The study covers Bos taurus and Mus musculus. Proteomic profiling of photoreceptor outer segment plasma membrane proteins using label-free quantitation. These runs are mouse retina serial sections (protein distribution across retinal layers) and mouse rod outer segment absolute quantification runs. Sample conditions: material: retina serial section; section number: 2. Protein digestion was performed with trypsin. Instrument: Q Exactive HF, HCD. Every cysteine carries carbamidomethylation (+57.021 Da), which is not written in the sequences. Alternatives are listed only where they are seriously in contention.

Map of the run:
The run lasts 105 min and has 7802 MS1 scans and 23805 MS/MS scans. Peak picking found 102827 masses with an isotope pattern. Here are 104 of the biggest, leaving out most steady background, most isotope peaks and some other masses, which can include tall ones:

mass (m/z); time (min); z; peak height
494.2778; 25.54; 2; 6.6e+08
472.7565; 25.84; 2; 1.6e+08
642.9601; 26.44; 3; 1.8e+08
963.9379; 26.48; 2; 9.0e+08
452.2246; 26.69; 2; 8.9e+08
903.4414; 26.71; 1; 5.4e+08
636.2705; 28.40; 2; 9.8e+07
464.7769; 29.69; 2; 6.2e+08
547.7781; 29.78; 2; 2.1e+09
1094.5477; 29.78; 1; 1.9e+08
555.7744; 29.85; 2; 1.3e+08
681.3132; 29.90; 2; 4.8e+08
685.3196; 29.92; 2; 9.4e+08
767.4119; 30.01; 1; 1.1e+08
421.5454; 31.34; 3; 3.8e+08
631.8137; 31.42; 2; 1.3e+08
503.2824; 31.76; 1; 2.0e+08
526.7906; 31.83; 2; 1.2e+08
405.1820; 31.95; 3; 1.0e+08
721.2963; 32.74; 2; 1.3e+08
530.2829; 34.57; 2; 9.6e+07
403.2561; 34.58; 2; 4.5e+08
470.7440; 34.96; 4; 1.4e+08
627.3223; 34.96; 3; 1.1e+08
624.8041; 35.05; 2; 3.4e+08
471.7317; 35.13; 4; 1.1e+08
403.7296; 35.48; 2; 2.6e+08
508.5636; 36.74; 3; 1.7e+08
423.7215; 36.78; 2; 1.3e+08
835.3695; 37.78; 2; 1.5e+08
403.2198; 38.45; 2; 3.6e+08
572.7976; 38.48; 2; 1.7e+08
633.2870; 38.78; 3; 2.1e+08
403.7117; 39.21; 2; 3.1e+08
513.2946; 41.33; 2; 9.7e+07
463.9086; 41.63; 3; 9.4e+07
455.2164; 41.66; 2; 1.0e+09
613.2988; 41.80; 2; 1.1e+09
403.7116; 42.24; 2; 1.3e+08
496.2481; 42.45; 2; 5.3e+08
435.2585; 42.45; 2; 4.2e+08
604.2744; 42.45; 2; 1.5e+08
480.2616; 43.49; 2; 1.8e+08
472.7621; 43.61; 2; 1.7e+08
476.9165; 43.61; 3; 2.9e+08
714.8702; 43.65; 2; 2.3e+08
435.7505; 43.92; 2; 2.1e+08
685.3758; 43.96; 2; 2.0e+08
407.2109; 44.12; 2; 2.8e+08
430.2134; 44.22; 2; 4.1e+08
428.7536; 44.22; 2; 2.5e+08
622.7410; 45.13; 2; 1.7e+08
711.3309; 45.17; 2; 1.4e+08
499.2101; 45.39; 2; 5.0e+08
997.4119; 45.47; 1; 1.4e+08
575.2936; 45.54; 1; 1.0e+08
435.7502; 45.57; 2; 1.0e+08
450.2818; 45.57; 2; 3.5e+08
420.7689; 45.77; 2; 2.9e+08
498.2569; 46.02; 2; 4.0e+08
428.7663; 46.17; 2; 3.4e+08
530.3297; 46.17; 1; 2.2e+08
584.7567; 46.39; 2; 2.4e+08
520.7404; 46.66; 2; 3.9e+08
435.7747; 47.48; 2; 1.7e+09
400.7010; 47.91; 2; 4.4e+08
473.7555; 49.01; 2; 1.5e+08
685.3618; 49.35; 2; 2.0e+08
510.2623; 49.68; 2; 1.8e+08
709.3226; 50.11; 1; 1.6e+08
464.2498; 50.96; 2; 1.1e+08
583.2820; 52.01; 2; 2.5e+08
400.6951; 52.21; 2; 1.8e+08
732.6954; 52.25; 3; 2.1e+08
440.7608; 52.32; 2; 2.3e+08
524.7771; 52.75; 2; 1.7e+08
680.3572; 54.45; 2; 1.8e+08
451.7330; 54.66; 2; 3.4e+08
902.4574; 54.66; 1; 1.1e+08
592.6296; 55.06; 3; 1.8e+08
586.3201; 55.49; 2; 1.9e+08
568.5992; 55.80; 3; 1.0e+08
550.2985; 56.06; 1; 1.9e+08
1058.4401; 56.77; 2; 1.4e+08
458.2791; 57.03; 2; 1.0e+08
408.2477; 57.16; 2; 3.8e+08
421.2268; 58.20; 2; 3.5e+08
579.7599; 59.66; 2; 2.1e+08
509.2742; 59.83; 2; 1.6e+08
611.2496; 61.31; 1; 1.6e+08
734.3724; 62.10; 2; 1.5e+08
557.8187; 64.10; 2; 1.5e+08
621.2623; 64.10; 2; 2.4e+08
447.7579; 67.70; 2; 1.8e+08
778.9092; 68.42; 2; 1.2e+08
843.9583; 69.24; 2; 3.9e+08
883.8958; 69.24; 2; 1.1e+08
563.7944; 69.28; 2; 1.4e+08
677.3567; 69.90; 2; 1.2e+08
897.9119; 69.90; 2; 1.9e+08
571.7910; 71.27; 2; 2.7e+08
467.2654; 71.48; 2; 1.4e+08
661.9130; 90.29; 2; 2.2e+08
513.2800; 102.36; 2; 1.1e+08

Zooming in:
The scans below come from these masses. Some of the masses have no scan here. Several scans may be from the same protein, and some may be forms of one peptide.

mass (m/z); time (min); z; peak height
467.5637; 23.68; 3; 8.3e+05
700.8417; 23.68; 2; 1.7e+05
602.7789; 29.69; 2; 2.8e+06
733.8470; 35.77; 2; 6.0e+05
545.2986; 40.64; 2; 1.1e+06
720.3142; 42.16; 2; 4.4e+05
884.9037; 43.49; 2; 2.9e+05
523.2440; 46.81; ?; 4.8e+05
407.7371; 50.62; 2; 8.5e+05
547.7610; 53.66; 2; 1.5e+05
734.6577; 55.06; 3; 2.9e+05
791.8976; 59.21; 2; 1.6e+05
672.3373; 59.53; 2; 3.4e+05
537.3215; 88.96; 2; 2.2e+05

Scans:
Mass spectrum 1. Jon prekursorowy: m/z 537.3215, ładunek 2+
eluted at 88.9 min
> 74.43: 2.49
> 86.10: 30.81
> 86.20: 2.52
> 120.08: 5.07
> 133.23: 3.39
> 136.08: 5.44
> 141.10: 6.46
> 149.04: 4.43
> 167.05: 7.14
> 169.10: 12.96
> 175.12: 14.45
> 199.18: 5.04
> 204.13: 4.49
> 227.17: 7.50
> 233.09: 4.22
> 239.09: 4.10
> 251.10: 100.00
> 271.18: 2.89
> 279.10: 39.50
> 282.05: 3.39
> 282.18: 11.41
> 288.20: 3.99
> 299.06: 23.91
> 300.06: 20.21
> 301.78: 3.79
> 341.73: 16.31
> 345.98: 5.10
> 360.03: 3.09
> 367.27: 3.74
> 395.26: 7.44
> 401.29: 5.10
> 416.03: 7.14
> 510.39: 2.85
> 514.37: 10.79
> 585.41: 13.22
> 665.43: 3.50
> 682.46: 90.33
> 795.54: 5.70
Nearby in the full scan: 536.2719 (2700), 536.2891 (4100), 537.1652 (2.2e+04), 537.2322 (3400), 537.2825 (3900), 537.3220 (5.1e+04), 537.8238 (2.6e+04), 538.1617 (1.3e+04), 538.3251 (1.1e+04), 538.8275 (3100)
Fragment ions:
- y1, 175.12
- y2, 288.20
- y3, 401.29
- y4, 514.37
- y5, 585.41
- y6, 682.46
- y6++, 341.73
- y7, 795.54
- b2, 279.10
- y2-NH3, 271.18
- y6-NH3, 665.43
- a2, 251.10
- int(PA-CO), 141.10
- int(PA), 169.10
- int(LL-CO), 199.18
- int(LL), 227.17
- int(LPA), 282.18
- int(LPAL), 395.26
- immonium L/I, 86.10
- immonium Y, 136.08
Peptide: DYLPALLLR (99%)
Protein: Oxygen-regulated protein 1 (Rp1, P56716)

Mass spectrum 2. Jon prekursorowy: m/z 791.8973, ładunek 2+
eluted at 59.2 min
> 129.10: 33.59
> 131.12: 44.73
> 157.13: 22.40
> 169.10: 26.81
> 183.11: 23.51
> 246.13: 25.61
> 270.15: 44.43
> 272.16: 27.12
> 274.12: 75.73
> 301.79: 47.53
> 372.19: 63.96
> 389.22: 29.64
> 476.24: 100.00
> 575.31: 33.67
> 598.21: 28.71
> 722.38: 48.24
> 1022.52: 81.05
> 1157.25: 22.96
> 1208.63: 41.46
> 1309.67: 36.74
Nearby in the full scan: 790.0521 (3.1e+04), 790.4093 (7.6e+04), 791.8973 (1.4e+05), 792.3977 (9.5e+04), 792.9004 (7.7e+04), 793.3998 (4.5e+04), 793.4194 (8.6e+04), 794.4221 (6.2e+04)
Fragment ions:
- y4, 389.22
- y5, 476.24
- y6, 575.31
- y7, 722.38
- y10, 1022.52
- y12, 1208.63
- y13, 1309.67
- b2, 274.12
- y1-H2O, 129.10
- y4-NH3, 372.19
- a2, 246.13
Peptide: LCTSVTQAFVSAGNK (99%)
Protein: Oxygen-regulated protein 1 (Rp1, P56716)

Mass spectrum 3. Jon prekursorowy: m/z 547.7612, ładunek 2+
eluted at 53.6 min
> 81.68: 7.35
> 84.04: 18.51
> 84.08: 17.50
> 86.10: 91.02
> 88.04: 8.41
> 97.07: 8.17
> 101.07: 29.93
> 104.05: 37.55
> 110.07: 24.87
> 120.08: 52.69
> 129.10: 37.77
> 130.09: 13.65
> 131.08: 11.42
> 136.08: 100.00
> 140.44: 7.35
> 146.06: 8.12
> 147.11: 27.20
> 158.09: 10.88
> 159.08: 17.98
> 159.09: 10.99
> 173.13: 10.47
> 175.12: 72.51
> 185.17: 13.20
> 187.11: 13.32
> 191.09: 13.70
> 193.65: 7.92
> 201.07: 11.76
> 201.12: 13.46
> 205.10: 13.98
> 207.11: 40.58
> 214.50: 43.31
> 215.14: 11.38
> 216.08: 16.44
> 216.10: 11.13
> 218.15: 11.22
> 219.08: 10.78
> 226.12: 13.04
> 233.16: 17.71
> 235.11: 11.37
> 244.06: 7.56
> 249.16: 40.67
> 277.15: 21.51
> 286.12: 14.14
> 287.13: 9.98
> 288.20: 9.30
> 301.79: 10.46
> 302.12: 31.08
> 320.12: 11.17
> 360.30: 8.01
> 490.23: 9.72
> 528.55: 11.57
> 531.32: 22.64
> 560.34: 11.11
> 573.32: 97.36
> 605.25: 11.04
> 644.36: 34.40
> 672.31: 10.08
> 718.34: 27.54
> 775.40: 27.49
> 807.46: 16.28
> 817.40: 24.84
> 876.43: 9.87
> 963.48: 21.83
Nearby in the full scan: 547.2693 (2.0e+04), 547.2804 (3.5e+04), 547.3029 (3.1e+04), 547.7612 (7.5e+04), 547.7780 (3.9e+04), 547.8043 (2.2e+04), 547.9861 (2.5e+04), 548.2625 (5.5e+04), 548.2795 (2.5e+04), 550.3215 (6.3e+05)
Fragment ions:
- y1, 175.12
- y2, 288.20
- y5, 573.32
- y6, 644.36
- y7, 775.40
- y8, 876.43
- y9, 963.48
- b2, 219.08
- b3, 320.12
- y1-NH3, 158.09
- b2-H2O, 201.07
- b3-H2O, 302.12
- a2, 191.09
- int(APG), 226.12
- int(PGM), 286.12
- immonium L/I, 86.10
- immonium M, 104.05
Peptide: MSTMAPGMLR (99%)
Protein: Oxygen-regulated protein 1 (Rp1, P56716)

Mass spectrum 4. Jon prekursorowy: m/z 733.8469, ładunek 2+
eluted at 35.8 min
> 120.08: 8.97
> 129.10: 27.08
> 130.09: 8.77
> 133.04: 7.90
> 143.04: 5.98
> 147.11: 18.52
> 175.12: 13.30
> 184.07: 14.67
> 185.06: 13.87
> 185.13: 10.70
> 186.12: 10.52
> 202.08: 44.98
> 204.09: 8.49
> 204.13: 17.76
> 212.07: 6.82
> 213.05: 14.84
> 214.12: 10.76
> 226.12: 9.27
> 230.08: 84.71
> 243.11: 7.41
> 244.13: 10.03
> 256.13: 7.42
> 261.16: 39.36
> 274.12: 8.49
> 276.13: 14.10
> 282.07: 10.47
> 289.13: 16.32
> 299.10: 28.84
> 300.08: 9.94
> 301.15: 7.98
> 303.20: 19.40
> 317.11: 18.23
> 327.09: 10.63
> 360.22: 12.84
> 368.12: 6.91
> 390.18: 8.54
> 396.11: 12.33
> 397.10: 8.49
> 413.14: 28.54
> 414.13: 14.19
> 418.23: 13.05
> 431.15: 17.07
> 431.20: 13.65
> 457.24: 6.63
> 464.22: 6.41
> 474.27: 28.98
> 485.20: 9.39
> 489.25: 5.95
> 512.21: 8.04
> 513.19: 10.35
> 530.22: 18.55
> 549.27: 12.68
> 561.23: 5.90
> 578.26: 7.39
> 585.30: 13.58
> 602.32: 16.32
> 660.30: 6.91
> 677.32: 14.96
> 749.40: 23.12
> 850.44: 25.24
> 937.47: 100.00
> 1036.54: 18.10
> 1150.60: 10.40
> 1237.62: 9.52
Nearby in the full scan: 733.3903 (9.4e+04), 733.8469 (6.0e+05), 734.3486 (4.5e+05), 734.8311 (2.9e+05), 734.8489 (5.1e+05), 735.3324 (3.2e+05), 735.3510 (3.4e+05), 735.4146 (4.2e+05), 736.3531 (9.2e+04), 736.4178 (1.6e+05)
Fragment ions:
- y1, 147.11
- y2, 261.16
- y3, 360.22
- y4, 474.27
- y5, 602.32
- y6, 749.40
- y7, 850.44
- y8, 937.47
- y9, 1036.54
- y10, 1150.60
- y11, 1237.62
- b2, 230.08
- b3, 317.11
- b4, 431.15
- b5, 530.22
- y1-H2O, 129.10
- y1-NH3, 130.09
- y2-NH3, 244.13
- y4-NH3, 457.24
- y5-NH3, 585.30
- b2-H2O, 212.07
- b2-NH3, 213.05
- b3-H2O, 299.10
- b3-NH3, 300.08
- b4-H2O, 413.14
- b4-NH3, 414.13
- b5-H2O, 512.21
- b5-NH3, 513.19
- a2, 202.08
- int(NV-CO), 186.12
- int(NV), 214.12
- int(QN), 243.11
- int(FQ), 276.13
- int(SNV), 301.15
- int(FQN), 390.18
- int(FQNV), 489.25
- immonium F, 120.08
Peptide: NDSNVSTFQNVNK (99%)
Protein: Oxygen-regulated protein 1 (Rp1, P56716)

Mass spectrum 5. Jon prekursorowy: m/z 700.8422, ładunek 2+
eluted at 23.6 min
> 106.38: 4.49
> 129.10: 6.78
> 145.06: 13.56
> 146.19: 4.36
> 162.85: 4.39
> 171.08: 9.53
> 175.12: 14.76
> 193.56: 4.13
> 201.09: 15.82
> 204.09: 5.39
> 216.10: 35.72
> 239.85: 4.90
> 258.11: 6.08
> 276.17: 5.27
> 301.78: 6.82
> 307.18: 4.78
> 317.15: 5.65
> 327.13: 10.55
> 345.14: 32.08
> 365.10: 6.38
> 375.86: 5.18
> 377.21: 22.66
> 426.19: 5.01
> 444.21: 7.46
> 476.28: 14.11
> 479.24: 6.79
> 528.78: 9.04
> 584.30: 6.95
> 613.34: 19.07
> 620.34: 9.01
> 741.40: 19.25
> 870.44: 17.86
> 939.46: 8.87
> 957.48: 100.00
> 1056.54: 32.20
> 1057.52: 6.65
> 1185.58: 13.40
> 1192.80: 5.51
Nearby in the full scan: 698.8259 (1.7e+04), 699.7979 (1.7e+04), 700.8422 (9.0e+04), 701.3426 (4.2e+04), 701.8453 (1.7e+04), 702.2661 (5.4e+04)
Fragment ions:
- y1, 175.12
- y2, 276.17
- y3, 377.21
- y4, 476.28
- y5, 613.34
- y6, 741.40
- y7, 870.44
- y8, 957.48
- y8++, 479.24
- y9, 1056.54
- y9++, 528.78
- y10, 1185.58
- b2, 145.06
- b3, 216.10
- b4, 345.14
- b5, 444.21
- y8-H2O, 939.46
- y10-H2O++, 584.30
- b4-H2O, 327.13
- b5-H2O, 426.19
- a4, 317.15
- int(AE), 201.09
- int(EQ), 258.11
Peptide: SGAEVSEQHVTTR (99%)
Protein: Oxygen-regulated protein 1 (Rp1, P56716)

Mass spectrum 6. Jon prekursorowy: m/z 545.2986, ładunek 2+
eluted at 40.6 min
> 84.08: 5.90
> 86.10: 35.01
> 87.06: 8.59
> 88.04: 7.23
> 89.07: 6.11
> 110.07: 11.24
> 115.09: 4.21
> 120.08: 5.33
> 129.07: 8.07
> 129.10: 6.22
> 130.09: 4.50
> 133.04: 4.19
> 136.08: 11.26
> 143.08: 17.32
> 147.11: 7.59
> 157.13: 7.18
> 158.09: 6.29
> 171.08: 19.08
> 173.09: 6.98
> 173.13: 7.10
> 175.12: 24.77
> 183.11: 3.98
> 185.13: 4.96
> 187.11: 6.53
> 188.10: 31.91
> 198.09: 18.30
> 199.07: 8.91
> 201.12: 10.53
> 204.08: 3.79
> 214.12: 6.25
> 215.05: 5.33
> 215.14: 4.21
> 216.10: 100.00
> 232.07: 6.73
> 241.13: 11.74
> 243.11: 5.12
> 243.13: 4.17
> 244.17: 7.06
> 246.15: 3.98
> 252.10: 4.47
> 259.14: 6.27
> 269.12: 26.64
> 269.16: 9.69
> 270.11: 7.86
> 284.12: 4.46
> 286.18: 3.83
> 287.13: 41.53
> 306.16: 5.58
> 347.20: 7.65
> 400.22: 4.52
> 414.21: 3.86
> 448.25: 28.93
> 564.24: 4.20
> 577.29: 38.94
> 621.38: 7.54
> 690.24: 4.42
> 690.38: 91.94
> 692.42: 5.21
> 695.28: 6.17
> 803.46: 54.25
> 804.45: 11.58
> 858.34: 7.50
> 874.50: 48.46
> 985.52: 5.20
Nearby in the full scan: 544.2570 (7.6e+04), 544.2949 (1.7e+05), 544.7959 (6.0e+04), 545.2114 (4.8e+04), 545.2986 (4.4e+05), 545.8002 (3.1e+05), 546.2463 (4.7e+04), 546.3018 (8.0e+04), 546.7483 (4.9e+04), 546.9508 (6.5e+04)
Fragment ions:
- y1, 175.12
- y2, 246.15
- y3, 347.20
- y4, 448.25
- y5, 577.29
- y6, 690.38
- y7, 803.46
- y8, 874.50
- b2, 216.10
- b3, 287.13
- b4, 400.22
- y1-NH3, 158.09
- b2-H2O, 198.09
- b2-NH3, 199.07
- b3-H2O, 269.12
- b3-NH3, 270.11
- a1, 87.06
- a2, 188.10
- a3, 259.14
- int(AI-CO), 157.13
- int(TA), 173.09
- int(AI), 185.13
- int(LE-CO), 215.14
- int(LE), 243.13
- int(TAI), 286.18
- immonium L/I, 86.10
Peptide: NTAILETTAR (99%)
Protein: Oxygen-regulated protein 1 (Rp1, P56716)

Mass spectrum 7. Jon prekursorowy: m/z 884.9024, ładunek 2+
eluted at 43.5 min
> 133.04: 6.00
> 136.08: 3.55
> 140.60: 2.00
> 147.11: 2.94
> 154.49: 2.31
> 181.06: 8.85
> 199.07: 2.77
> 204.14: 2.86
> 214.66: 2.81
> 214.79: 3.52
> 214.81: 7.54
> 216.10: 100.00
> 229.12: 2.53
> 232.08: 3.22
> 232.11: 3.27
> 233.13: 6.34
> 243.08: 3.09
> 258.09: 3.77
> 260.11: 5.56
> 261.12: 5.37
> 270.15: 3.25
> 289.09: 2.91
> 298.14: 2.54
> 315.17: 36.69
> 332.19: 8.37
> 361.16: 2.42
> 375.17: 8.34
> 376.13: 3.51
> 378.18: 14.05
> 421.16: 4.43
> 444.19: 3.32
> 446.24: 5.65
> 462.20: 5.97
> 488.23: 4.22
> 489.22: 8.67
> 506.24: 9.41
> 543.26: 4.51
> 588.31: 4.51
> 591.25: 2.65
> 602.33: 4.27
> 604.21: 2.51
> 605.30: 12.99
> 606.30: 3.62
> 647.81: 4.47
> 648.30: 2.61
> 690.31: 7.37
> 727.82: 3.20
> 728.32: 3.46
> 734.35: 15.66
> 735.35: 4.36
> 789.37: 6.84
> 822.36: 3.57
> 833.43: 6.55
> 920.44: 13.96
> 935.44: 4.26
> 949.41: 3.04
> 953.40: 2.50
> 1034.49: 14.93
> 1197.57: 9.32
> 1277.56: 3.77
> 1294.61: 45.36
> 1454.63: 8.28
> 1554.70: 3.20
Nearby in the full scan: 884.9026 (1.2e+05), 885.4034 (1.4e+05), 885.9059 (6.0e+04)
Fragment ions:
- y1, 147.11
- y3, 378.18
- y4, 506.24
- y5, 605.30
- y6, 734.35
- y7, 833.43
- y8, 920.44
- y9, 1034.49
- y10, 1197.57
- y11, 1294.61
- y11++, 647.81
- y12, 1454.63
- y12++, 727.82
- b2, 216.10
- b3, 315.17
- y3-NH3, 361.16
- y4-H2O, 488.23
- y4-NH3, 489.22
- y11-NH3, 1277.56
- b2-NH3, 199.07
- b3-NH3, 298.14
- int(VE), 229.12
- int(CA), 232.08
- int(VC-CO), 232.11
- int(PY-CO), 233.13
- int(CP), 258.09
- int(VC), 260.11
- int(PY), 261.12
- int(QC), 289.09
- int(PYN), 375.17
- int(CPY), 421.16
- int(PYNS), 462.20
- int(PYNSVE), 690.31
- immonium C(cam), 133.04
- immonium Y, 136.08
- y12++ isotope, 728.32
Peptide: SQVCPYNSVEVQCAK (99%)
Protein: Oxygen-regulated protein 1 (Rp1, P56716)

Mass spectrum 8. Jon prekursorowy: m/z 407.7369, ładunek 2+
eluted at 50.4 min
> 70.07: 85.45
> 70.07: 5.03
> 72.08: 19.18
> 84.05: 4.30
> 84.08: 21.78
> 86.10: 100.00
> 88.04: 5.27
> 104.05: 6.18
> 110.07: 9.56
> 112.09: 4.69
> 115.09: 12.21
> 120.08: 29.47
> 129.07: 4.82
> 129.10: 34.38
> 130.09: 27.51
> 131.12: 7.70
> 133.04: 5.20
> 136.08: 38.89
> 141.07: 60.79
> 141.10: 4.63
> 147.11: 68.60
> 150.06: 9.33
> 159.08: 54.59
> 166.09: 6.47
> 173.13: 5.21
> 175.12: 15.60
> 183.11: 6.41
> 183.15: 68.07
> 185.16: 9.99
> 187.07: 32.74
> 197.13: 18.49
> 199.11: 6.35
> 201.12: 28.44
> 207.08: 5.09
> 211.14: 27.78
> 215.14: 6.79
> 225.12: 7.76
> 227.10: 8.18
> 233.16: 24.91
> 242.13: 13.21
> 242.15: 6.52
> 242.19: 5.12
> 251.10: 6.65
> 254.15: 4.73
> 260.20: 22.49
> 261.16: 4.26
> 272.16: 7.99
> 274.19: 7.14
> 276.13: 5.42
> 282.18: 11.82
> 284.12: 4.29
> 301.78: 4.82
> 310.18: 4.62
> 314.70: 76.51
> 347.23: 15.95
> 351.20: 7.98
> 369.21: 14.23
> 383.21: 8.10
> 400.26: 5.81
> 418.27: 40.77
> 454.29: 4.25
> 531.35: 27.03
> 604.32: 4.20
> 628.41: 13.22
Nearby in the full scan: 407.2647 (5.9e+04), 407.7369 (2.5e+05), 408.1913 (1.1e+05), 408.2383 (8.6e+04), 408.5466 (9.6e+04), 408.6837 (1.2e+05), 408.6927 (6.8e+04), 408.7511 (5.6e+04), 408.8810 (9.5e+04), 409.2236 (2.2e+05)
Fragment ions:
- y1, 147.11
- y2, 260.20
- y3, 347.23
- y4, 418.27
- y5, 531.35
- y6, 628.41
- y6++, 314.70
- b2, 187.07
- b3, 284.12
- y1-H2O, 129.10
- y1-NH3, 130.09
- y2-H2O, 242.19
- y4-H2O, 400.26
- y4-NH3++, 201.12
- a2, 159.08
- int(PL-CO), 183.15
- int(PL), 211.14
- int(LAS-H2O), 254.15
- int(LAS), 272.16
- int(PLA), 282.18
- int(PLAS), 369.21
- immonium P, 70.07
- immonium K-NH3, 84.08
- immonium L/I, 86.10
- immonium D, 88.04
Peptide: ADPLASLK (99%)
Protein: Oxygen-regulated protein 1 (Rp1, P56716)

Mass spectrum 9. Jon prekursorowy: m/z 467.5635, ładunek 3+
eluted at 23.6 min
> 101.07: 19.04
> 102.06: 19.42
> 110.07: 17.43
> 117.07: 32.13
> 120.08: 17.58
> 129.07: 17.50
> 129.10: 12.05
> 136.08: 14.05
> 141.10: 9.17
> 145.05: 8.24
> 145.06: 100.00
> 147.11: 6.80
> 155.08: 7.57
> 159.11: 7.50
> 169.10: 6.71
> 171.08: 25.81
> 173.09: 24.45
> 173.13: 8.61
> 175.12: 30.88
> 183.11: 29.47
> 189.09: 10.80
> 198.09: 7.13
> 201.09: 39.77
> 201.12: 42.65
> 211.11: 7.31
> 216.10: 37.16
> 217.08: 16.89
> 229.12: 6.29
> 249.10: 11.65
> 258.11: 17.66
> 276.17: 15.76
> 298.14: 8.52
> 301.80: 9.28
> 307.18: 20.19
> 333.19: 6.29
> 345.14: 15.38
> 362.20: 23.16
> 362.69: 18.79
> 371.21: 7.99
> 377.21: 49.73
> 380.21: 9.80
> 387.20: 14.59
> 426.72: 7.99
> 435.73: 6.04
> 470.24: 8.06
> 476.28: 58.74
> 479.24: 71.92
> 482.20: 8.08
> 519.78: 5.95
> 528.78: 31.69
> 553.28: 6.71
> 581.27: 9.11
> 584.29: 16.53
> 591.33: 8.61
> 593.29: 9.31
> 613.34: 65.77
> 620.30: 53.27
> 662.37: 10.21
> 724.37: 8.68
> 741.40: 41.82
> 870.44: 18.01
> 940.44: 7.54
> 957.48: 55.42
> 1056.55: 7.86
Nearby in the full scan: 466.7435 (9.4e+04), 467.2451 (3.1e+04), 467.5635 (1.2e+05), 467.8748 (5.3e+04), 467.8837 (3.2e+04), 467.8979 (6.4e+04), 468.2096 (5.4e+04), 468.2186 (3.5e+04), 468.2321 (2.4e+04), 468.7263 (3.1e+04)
Same neutral mass as scan 5, in a different charge state and at about the same time. Shared peaks include that scan's y4, y5, y6, y7, y8, y8++, y9 and y9++.
Fragment ions:
- y1, 175.12
- y2, 276.17
- y3, 377.21
- y4, 476.28
- y5, 613.34
- y5++, 307.18
- y6, 741.40
- y6++, 371.21
- y7, 870.44
- y7++, 435.73
- y8, 957.48
- y8++, 479.24
- y9, 1056.55
- y9++, 528.78
- y10++, 593.29
- b2, 145.06
- b3, 216.10
- b4, 345.14
- y6-NH3, 724.37
- y6-H2O++, 362.20
- y6-NH3++, 362.69
- y7-H2O++, 426.72
- y8-NH3, 940.44
- y8-H2O++, 470.24
- y9-H2O++, 519.78
- y10-H2O++, 584.29
- y11-NH3++, 620.30
- b3-H2O, 198.09
- a2, 117.07
- int(GA), 129.07
- int(AE-CO), 173.09
- int(VT-CO), 173.13
- int(VT-H2O), 183.11
- int(SE-CO), 189.09
- int(AE), 201.09
- int(VT), 201.12
- int(EV-H2O), 211.11
- int(SE), 217.08
- int(EV), 229.12
- int(EQ), 258.11
- int(SEQH), 482.20
- immonium Q, 101.07
- immonium E, 102.06
- immonium H, 110.07
Peptide: SGAEVSEQHVTTR (99%)
Protein: Oxygen-regulated protein 1 (Rp1, P56716)

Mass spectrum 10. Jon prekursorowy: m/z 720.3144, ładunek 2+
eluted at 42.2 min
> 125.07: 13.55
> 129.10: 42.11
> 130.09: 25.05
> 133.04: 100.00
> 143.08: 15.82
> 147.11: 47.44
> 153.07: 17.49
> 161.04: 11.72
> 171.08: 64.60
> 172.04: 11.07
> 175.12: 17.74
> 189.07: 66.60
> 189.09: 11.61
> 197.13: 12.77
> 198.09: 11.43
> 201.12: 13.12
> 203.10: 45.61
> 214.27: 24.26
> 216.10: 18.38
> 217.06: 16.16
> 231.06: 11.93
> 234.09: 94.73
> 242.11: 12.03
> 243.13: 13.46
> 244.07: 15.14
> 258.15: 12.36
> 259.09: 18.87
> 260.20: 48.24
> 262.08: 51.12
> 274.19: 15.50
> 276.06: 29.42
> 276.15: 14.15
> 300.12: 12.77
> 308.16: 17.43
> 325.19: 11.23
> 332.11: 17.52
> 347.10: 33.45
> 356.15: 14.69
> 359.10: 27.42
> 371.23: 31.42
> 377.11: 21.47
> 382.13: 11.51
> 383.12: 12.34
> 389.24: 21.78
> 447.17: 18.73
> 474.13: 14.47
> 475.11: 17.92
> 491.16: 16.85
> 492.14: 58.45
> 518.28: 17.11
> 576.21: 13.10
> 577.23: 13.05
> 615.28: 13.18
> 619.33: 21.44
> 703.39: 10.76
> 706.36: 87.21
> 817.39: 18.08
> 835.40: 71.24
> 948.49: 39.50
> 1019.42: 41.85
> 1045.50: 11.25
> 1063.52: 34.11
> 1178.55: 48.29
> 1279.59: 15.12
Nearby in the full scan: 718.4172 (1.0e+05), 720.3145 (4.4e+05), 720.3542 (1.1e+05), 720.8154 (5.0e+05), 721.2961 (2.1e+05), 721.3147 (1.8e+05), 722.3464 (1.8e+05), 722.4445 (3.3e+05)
Fragment ions:
- y1, 147.11
- y2, 260.20
- y3, 389.24
- y4, 518.28
- y5, 619.33
- y6, 706.36
- y7, 835.40
- y8, 948.49
- y9, 1063.52
- y10, 1178.55
- y11, 1279.59
- b2, 262.08
- b3, 377.11
- b4, 492.14
- y1-H2O, 129.10
- y1-NH3, 130.09
- y3-H2O, 371.23
- y7-H2O, 817.39
- y9-H2O, 1045.50
- b2-H2O, 244.07
- b3-H2O, 359.10
- b4-H2O, 474.13
- a1, 133.04
- a2, 234.09
- int(ST-H2O), 171.08
- int(ST), 189.09
- int(DD), 231.06
- int(LE), 243.13
- int(EE), 259.09
- int(TDD), 332.11
Peptide: CTDDLESTEELK (99%)
Protein: Oxygen-regulated protein 1 (Rp1, P56716)

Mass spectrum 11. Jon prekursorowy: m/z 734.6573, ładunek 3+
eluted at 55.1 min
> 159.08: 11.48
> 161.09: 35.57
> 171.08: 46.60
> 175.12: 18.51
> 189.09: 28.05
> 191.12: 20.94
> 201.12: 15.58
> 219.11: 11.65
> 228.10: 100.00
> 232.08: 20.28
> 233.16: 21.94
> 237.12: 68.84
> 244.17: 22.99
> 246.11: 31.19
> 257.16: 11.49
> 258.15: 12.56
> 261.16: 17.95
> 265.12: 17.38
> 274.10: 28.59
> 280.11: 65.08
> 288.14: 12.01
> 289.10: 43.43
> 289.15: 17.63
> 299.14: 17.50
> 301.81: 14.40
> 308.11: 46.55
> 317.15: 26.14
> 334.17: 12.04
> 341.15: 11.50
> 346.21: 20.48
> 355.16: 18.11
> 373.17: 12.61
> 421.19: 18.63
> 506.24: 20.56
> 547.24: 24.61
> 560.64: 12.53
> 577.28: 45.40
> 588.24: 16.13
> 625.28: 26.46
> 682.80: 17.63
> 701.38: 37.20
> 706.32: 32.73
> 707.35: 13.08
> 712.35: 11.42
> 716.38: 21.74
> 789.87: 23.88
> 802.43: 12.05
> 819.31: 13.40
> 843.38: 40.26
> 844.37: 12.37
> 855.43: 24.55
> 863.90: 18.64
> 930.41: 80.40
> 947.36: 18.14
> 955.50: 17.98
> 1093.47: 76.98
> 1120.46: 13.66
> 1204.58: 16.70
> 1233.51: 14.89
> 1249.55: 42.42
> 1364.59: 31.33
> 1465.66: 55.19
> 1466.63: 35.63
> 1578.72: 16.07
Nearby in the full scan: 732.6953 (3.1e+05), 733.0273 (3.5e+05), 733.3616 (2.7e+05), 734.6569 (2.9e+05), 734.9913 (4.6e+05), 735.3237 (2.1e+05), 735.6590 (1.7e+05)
Fragment ions:
- y3, 346.21
- y4, 506.24
- y5, 577.28
- y6, 706.32
- y7, 843.38
- y8, 930.41
- y9, 1093.47
- y9++, 547.24
- y11, 1249.55
- y11++, 625.28
- y12, 1364.59
- y12++, 682.80
- y14, 1578.72
- y14++, 789.87
- b2, 189.09
- b3, 246.11
- b4, 317.15
- y2-H2O, 257.16
- y2-NH3, 258.15
- b2-H2O, 171.08
- b3-H2O, 228.10
- b4-H2O, 299.14
- a2, 161.09
- a4, 289.15
- int(TG), 159.08
- int(AC), 232.08
- int(FL-CO), 233.16
- int(FL), 261.16
- int(TDG), 274.10
- int(CF-CO), 280.11
- int(GAC), 289.10
- int(CF), 308.11
- int(TDGV), 373.17
- int(CFL), 421.19
Peptide: STGACFLTDGVYSHEACAQK (99%)
Protein: Oxygen-regulated protein 1 (Rp1, P56716)

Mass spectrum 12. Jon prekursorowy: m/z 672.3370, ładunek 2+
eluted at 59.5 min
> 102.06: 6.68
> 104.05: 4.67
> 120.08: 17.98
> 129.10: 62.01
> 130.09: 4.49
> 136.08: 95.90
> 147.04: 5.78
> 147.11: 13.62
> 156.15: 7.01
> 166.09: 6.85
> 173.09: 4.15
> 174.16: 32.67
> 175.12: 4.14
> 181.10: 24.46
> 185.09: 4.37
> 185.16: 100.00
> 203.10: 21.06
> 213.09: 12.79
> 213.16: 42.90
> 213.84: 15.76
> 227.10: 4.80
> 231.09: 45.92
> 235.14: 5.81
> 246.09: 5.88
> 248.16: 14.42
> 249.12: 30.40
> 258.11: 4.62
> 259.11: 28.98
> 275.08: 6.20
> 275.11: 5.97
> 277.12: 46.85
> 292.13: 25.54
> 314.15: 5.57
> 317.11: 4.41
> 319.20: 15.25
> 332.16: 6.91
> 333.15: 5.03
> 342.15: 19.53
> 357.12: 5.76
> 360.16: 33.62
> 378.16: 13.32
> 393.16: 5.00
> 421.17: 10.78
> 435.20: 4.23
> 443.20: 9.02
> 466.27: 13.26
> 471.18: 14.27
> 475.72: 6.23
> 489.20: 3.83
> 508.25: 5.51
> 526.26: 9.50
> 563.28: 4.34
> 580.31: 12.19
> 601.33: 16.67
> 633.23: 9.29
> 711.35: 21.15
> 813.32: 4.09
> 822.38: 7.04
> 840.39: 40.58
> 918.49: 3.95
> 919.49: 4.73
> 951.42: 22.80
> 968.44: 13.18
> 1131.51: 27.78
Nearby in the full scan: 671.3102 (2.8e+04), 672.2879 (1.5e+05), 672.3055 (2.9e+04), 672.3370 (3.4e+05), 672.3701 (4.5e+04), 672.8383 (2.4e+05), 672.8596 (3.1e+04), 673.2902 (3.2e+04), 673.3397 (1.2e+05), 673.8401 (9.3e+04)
Fragment ions:
- y1, 147.11
- y2, 248.16
- y3, 319.20
- y4, 466.27
- y5, 580.31
- y6, 711.35
- y7, 840.39
- y9, 1131.51
- b2, 213.16
- y1-H2O, 129.10
- y1-NH3, 130.09
- y5-NH3, 563.28
- y7-H2O, 822.38
- y8-NH3, 951.42
- y8-H2O++, 475.72
- a2, 185.16
- int(AT), 173.09
- int(MN), 246.09
- int(QE), 258.11
- int(YQ), 292.13
- int(NFA), 333.15
- int(MNF), 393.16
- int(YQE), 421.17
- immonium E, 102.06
- immonium M, 104.05
- immonium F, 120.08
- immonium Y, 136.08
Peptide: LVYQEMNFATK (99%)
Protein: Oxygen-regulated protein 1 (Rp1, P56716)

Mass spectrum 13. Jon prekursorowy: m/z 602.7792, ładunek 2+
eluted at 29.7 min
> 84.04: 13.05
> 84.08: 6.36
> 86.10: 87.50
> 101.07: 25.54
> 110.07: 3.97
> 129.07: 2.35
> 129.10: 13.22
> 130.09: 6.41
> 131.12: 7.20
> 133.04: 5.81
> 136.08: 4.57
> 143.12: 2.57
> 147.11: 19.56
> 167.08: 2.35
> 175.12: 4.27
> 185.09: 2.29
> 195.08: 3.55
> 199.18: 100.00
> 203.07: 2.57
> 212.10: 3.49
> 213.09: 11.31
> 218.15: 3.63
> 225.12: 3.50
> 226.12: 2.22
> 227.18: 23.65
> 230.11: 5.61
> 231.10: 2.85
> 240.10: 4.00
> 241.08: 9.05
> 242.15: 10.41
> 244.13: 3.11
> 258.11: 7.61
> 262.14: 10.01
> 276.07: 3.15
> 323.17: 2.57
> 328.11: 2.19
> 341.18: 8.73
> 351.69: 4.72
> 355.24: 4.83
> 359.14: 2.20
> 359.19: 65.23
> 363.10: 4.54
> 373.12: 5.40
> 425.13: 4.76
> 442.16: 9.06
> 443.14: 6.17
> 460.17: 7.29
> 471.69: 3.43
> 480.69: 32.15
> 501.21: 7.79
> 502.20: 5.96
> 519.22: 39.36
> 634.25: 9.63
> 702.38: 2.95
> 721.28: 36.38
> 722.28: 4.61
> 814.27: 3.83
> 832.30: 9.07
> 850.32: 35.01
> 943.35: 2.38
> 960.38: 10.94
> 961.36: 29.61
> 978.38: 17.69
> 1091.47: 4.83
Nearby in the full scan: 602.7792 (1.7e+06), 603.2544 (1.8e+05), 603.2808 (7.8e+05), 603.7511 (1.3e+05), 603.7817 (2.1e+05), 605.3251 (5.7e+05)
Fragment ions:
- y1, 147.11
- y2, 262.14
- y3, 359.19
- y4, 519.22
- y5, 634.25
- y6, 721.28
- y7, 850.32
- y8, 978.38
- y9, 1091.47
- b2, 227.18
- b3, 355.24
- y1-H2O, 129.10
- y1-NH3, 130.09
- y2-H2O, 244.13
- y3-H2O, 341.18
- y4-H2O, 501.21
- y4-NH3, 502.20
- y8-H2O, 960.38
- y8-NH3, 961.36
- y8-H2O++, 480.69
- a2, 199.18
- int(PD-CO), 185.09
- int(SD), 203.07
- int(PD), 213.09
- int(QE-CO), 230.11
- int(QE-H2O), 240.10
- int(LQ), 242.15
- int(QE), 258.11
- int(DC), 276.07
- int(SDC), 363.10
- int(DCP), 373.12
- int(QESD), 460.17
- immonium E-H2O, 84.04
- immonium K-NH3, 84.08
- immonium L/I, 86.10
- immonium Q, 101.07
- immonium C(cam), 133.04
Peptide: LLQESDCPDK (99%)
Protein: Oxygen-regulated protein 1 (Rp1, P56716)

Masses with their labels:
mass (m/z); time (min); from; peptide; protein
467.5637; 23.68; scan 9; SGAEVSEQHVTTR; Rp1
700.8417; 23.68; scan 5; SGAEVSEQHVTTR; Rp1
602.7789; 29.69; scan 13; LLQESDCPDK; Rp1
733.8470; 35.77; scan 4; NDSNVSTFQNVNK; Rp1
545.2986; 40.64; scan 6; NTAILETTAR; Rp1
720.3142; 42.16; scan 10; CTDDLESTEELK; Rp1
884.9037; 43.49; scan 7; SQVCPYNSVEVQCAK; Rp1
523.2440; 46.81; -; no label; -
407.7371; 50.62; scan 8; ADPLASLK; Rp1
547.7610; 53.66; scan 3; MSTMAPGMLR; Rp1
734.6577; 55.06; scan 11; STGACFLTDGVYSHEACAQK; Rp1
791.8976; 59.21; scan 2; LCTSVTQAFVSAGNK; Rp1
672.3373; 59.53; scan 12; LVYQEMNFATK; Rp1
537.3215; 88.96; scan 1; DYLPALLLR; Rp1

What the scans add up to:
- Scans 1, 2, 3, 4, 5, 6, 7, 8, 9, 10, 11, 12 and 13: 12 peptides of Oxygen-regulated protein 1 (Rp1, P56716). These scans cover residues 145-154, 698-707, 862-882, 1036-1046, 1066-1074, 1271-1290, 1323-1334, 1353-1365, 1492-1501, 1624-1638 and 1827-1841 of its 2095 residues.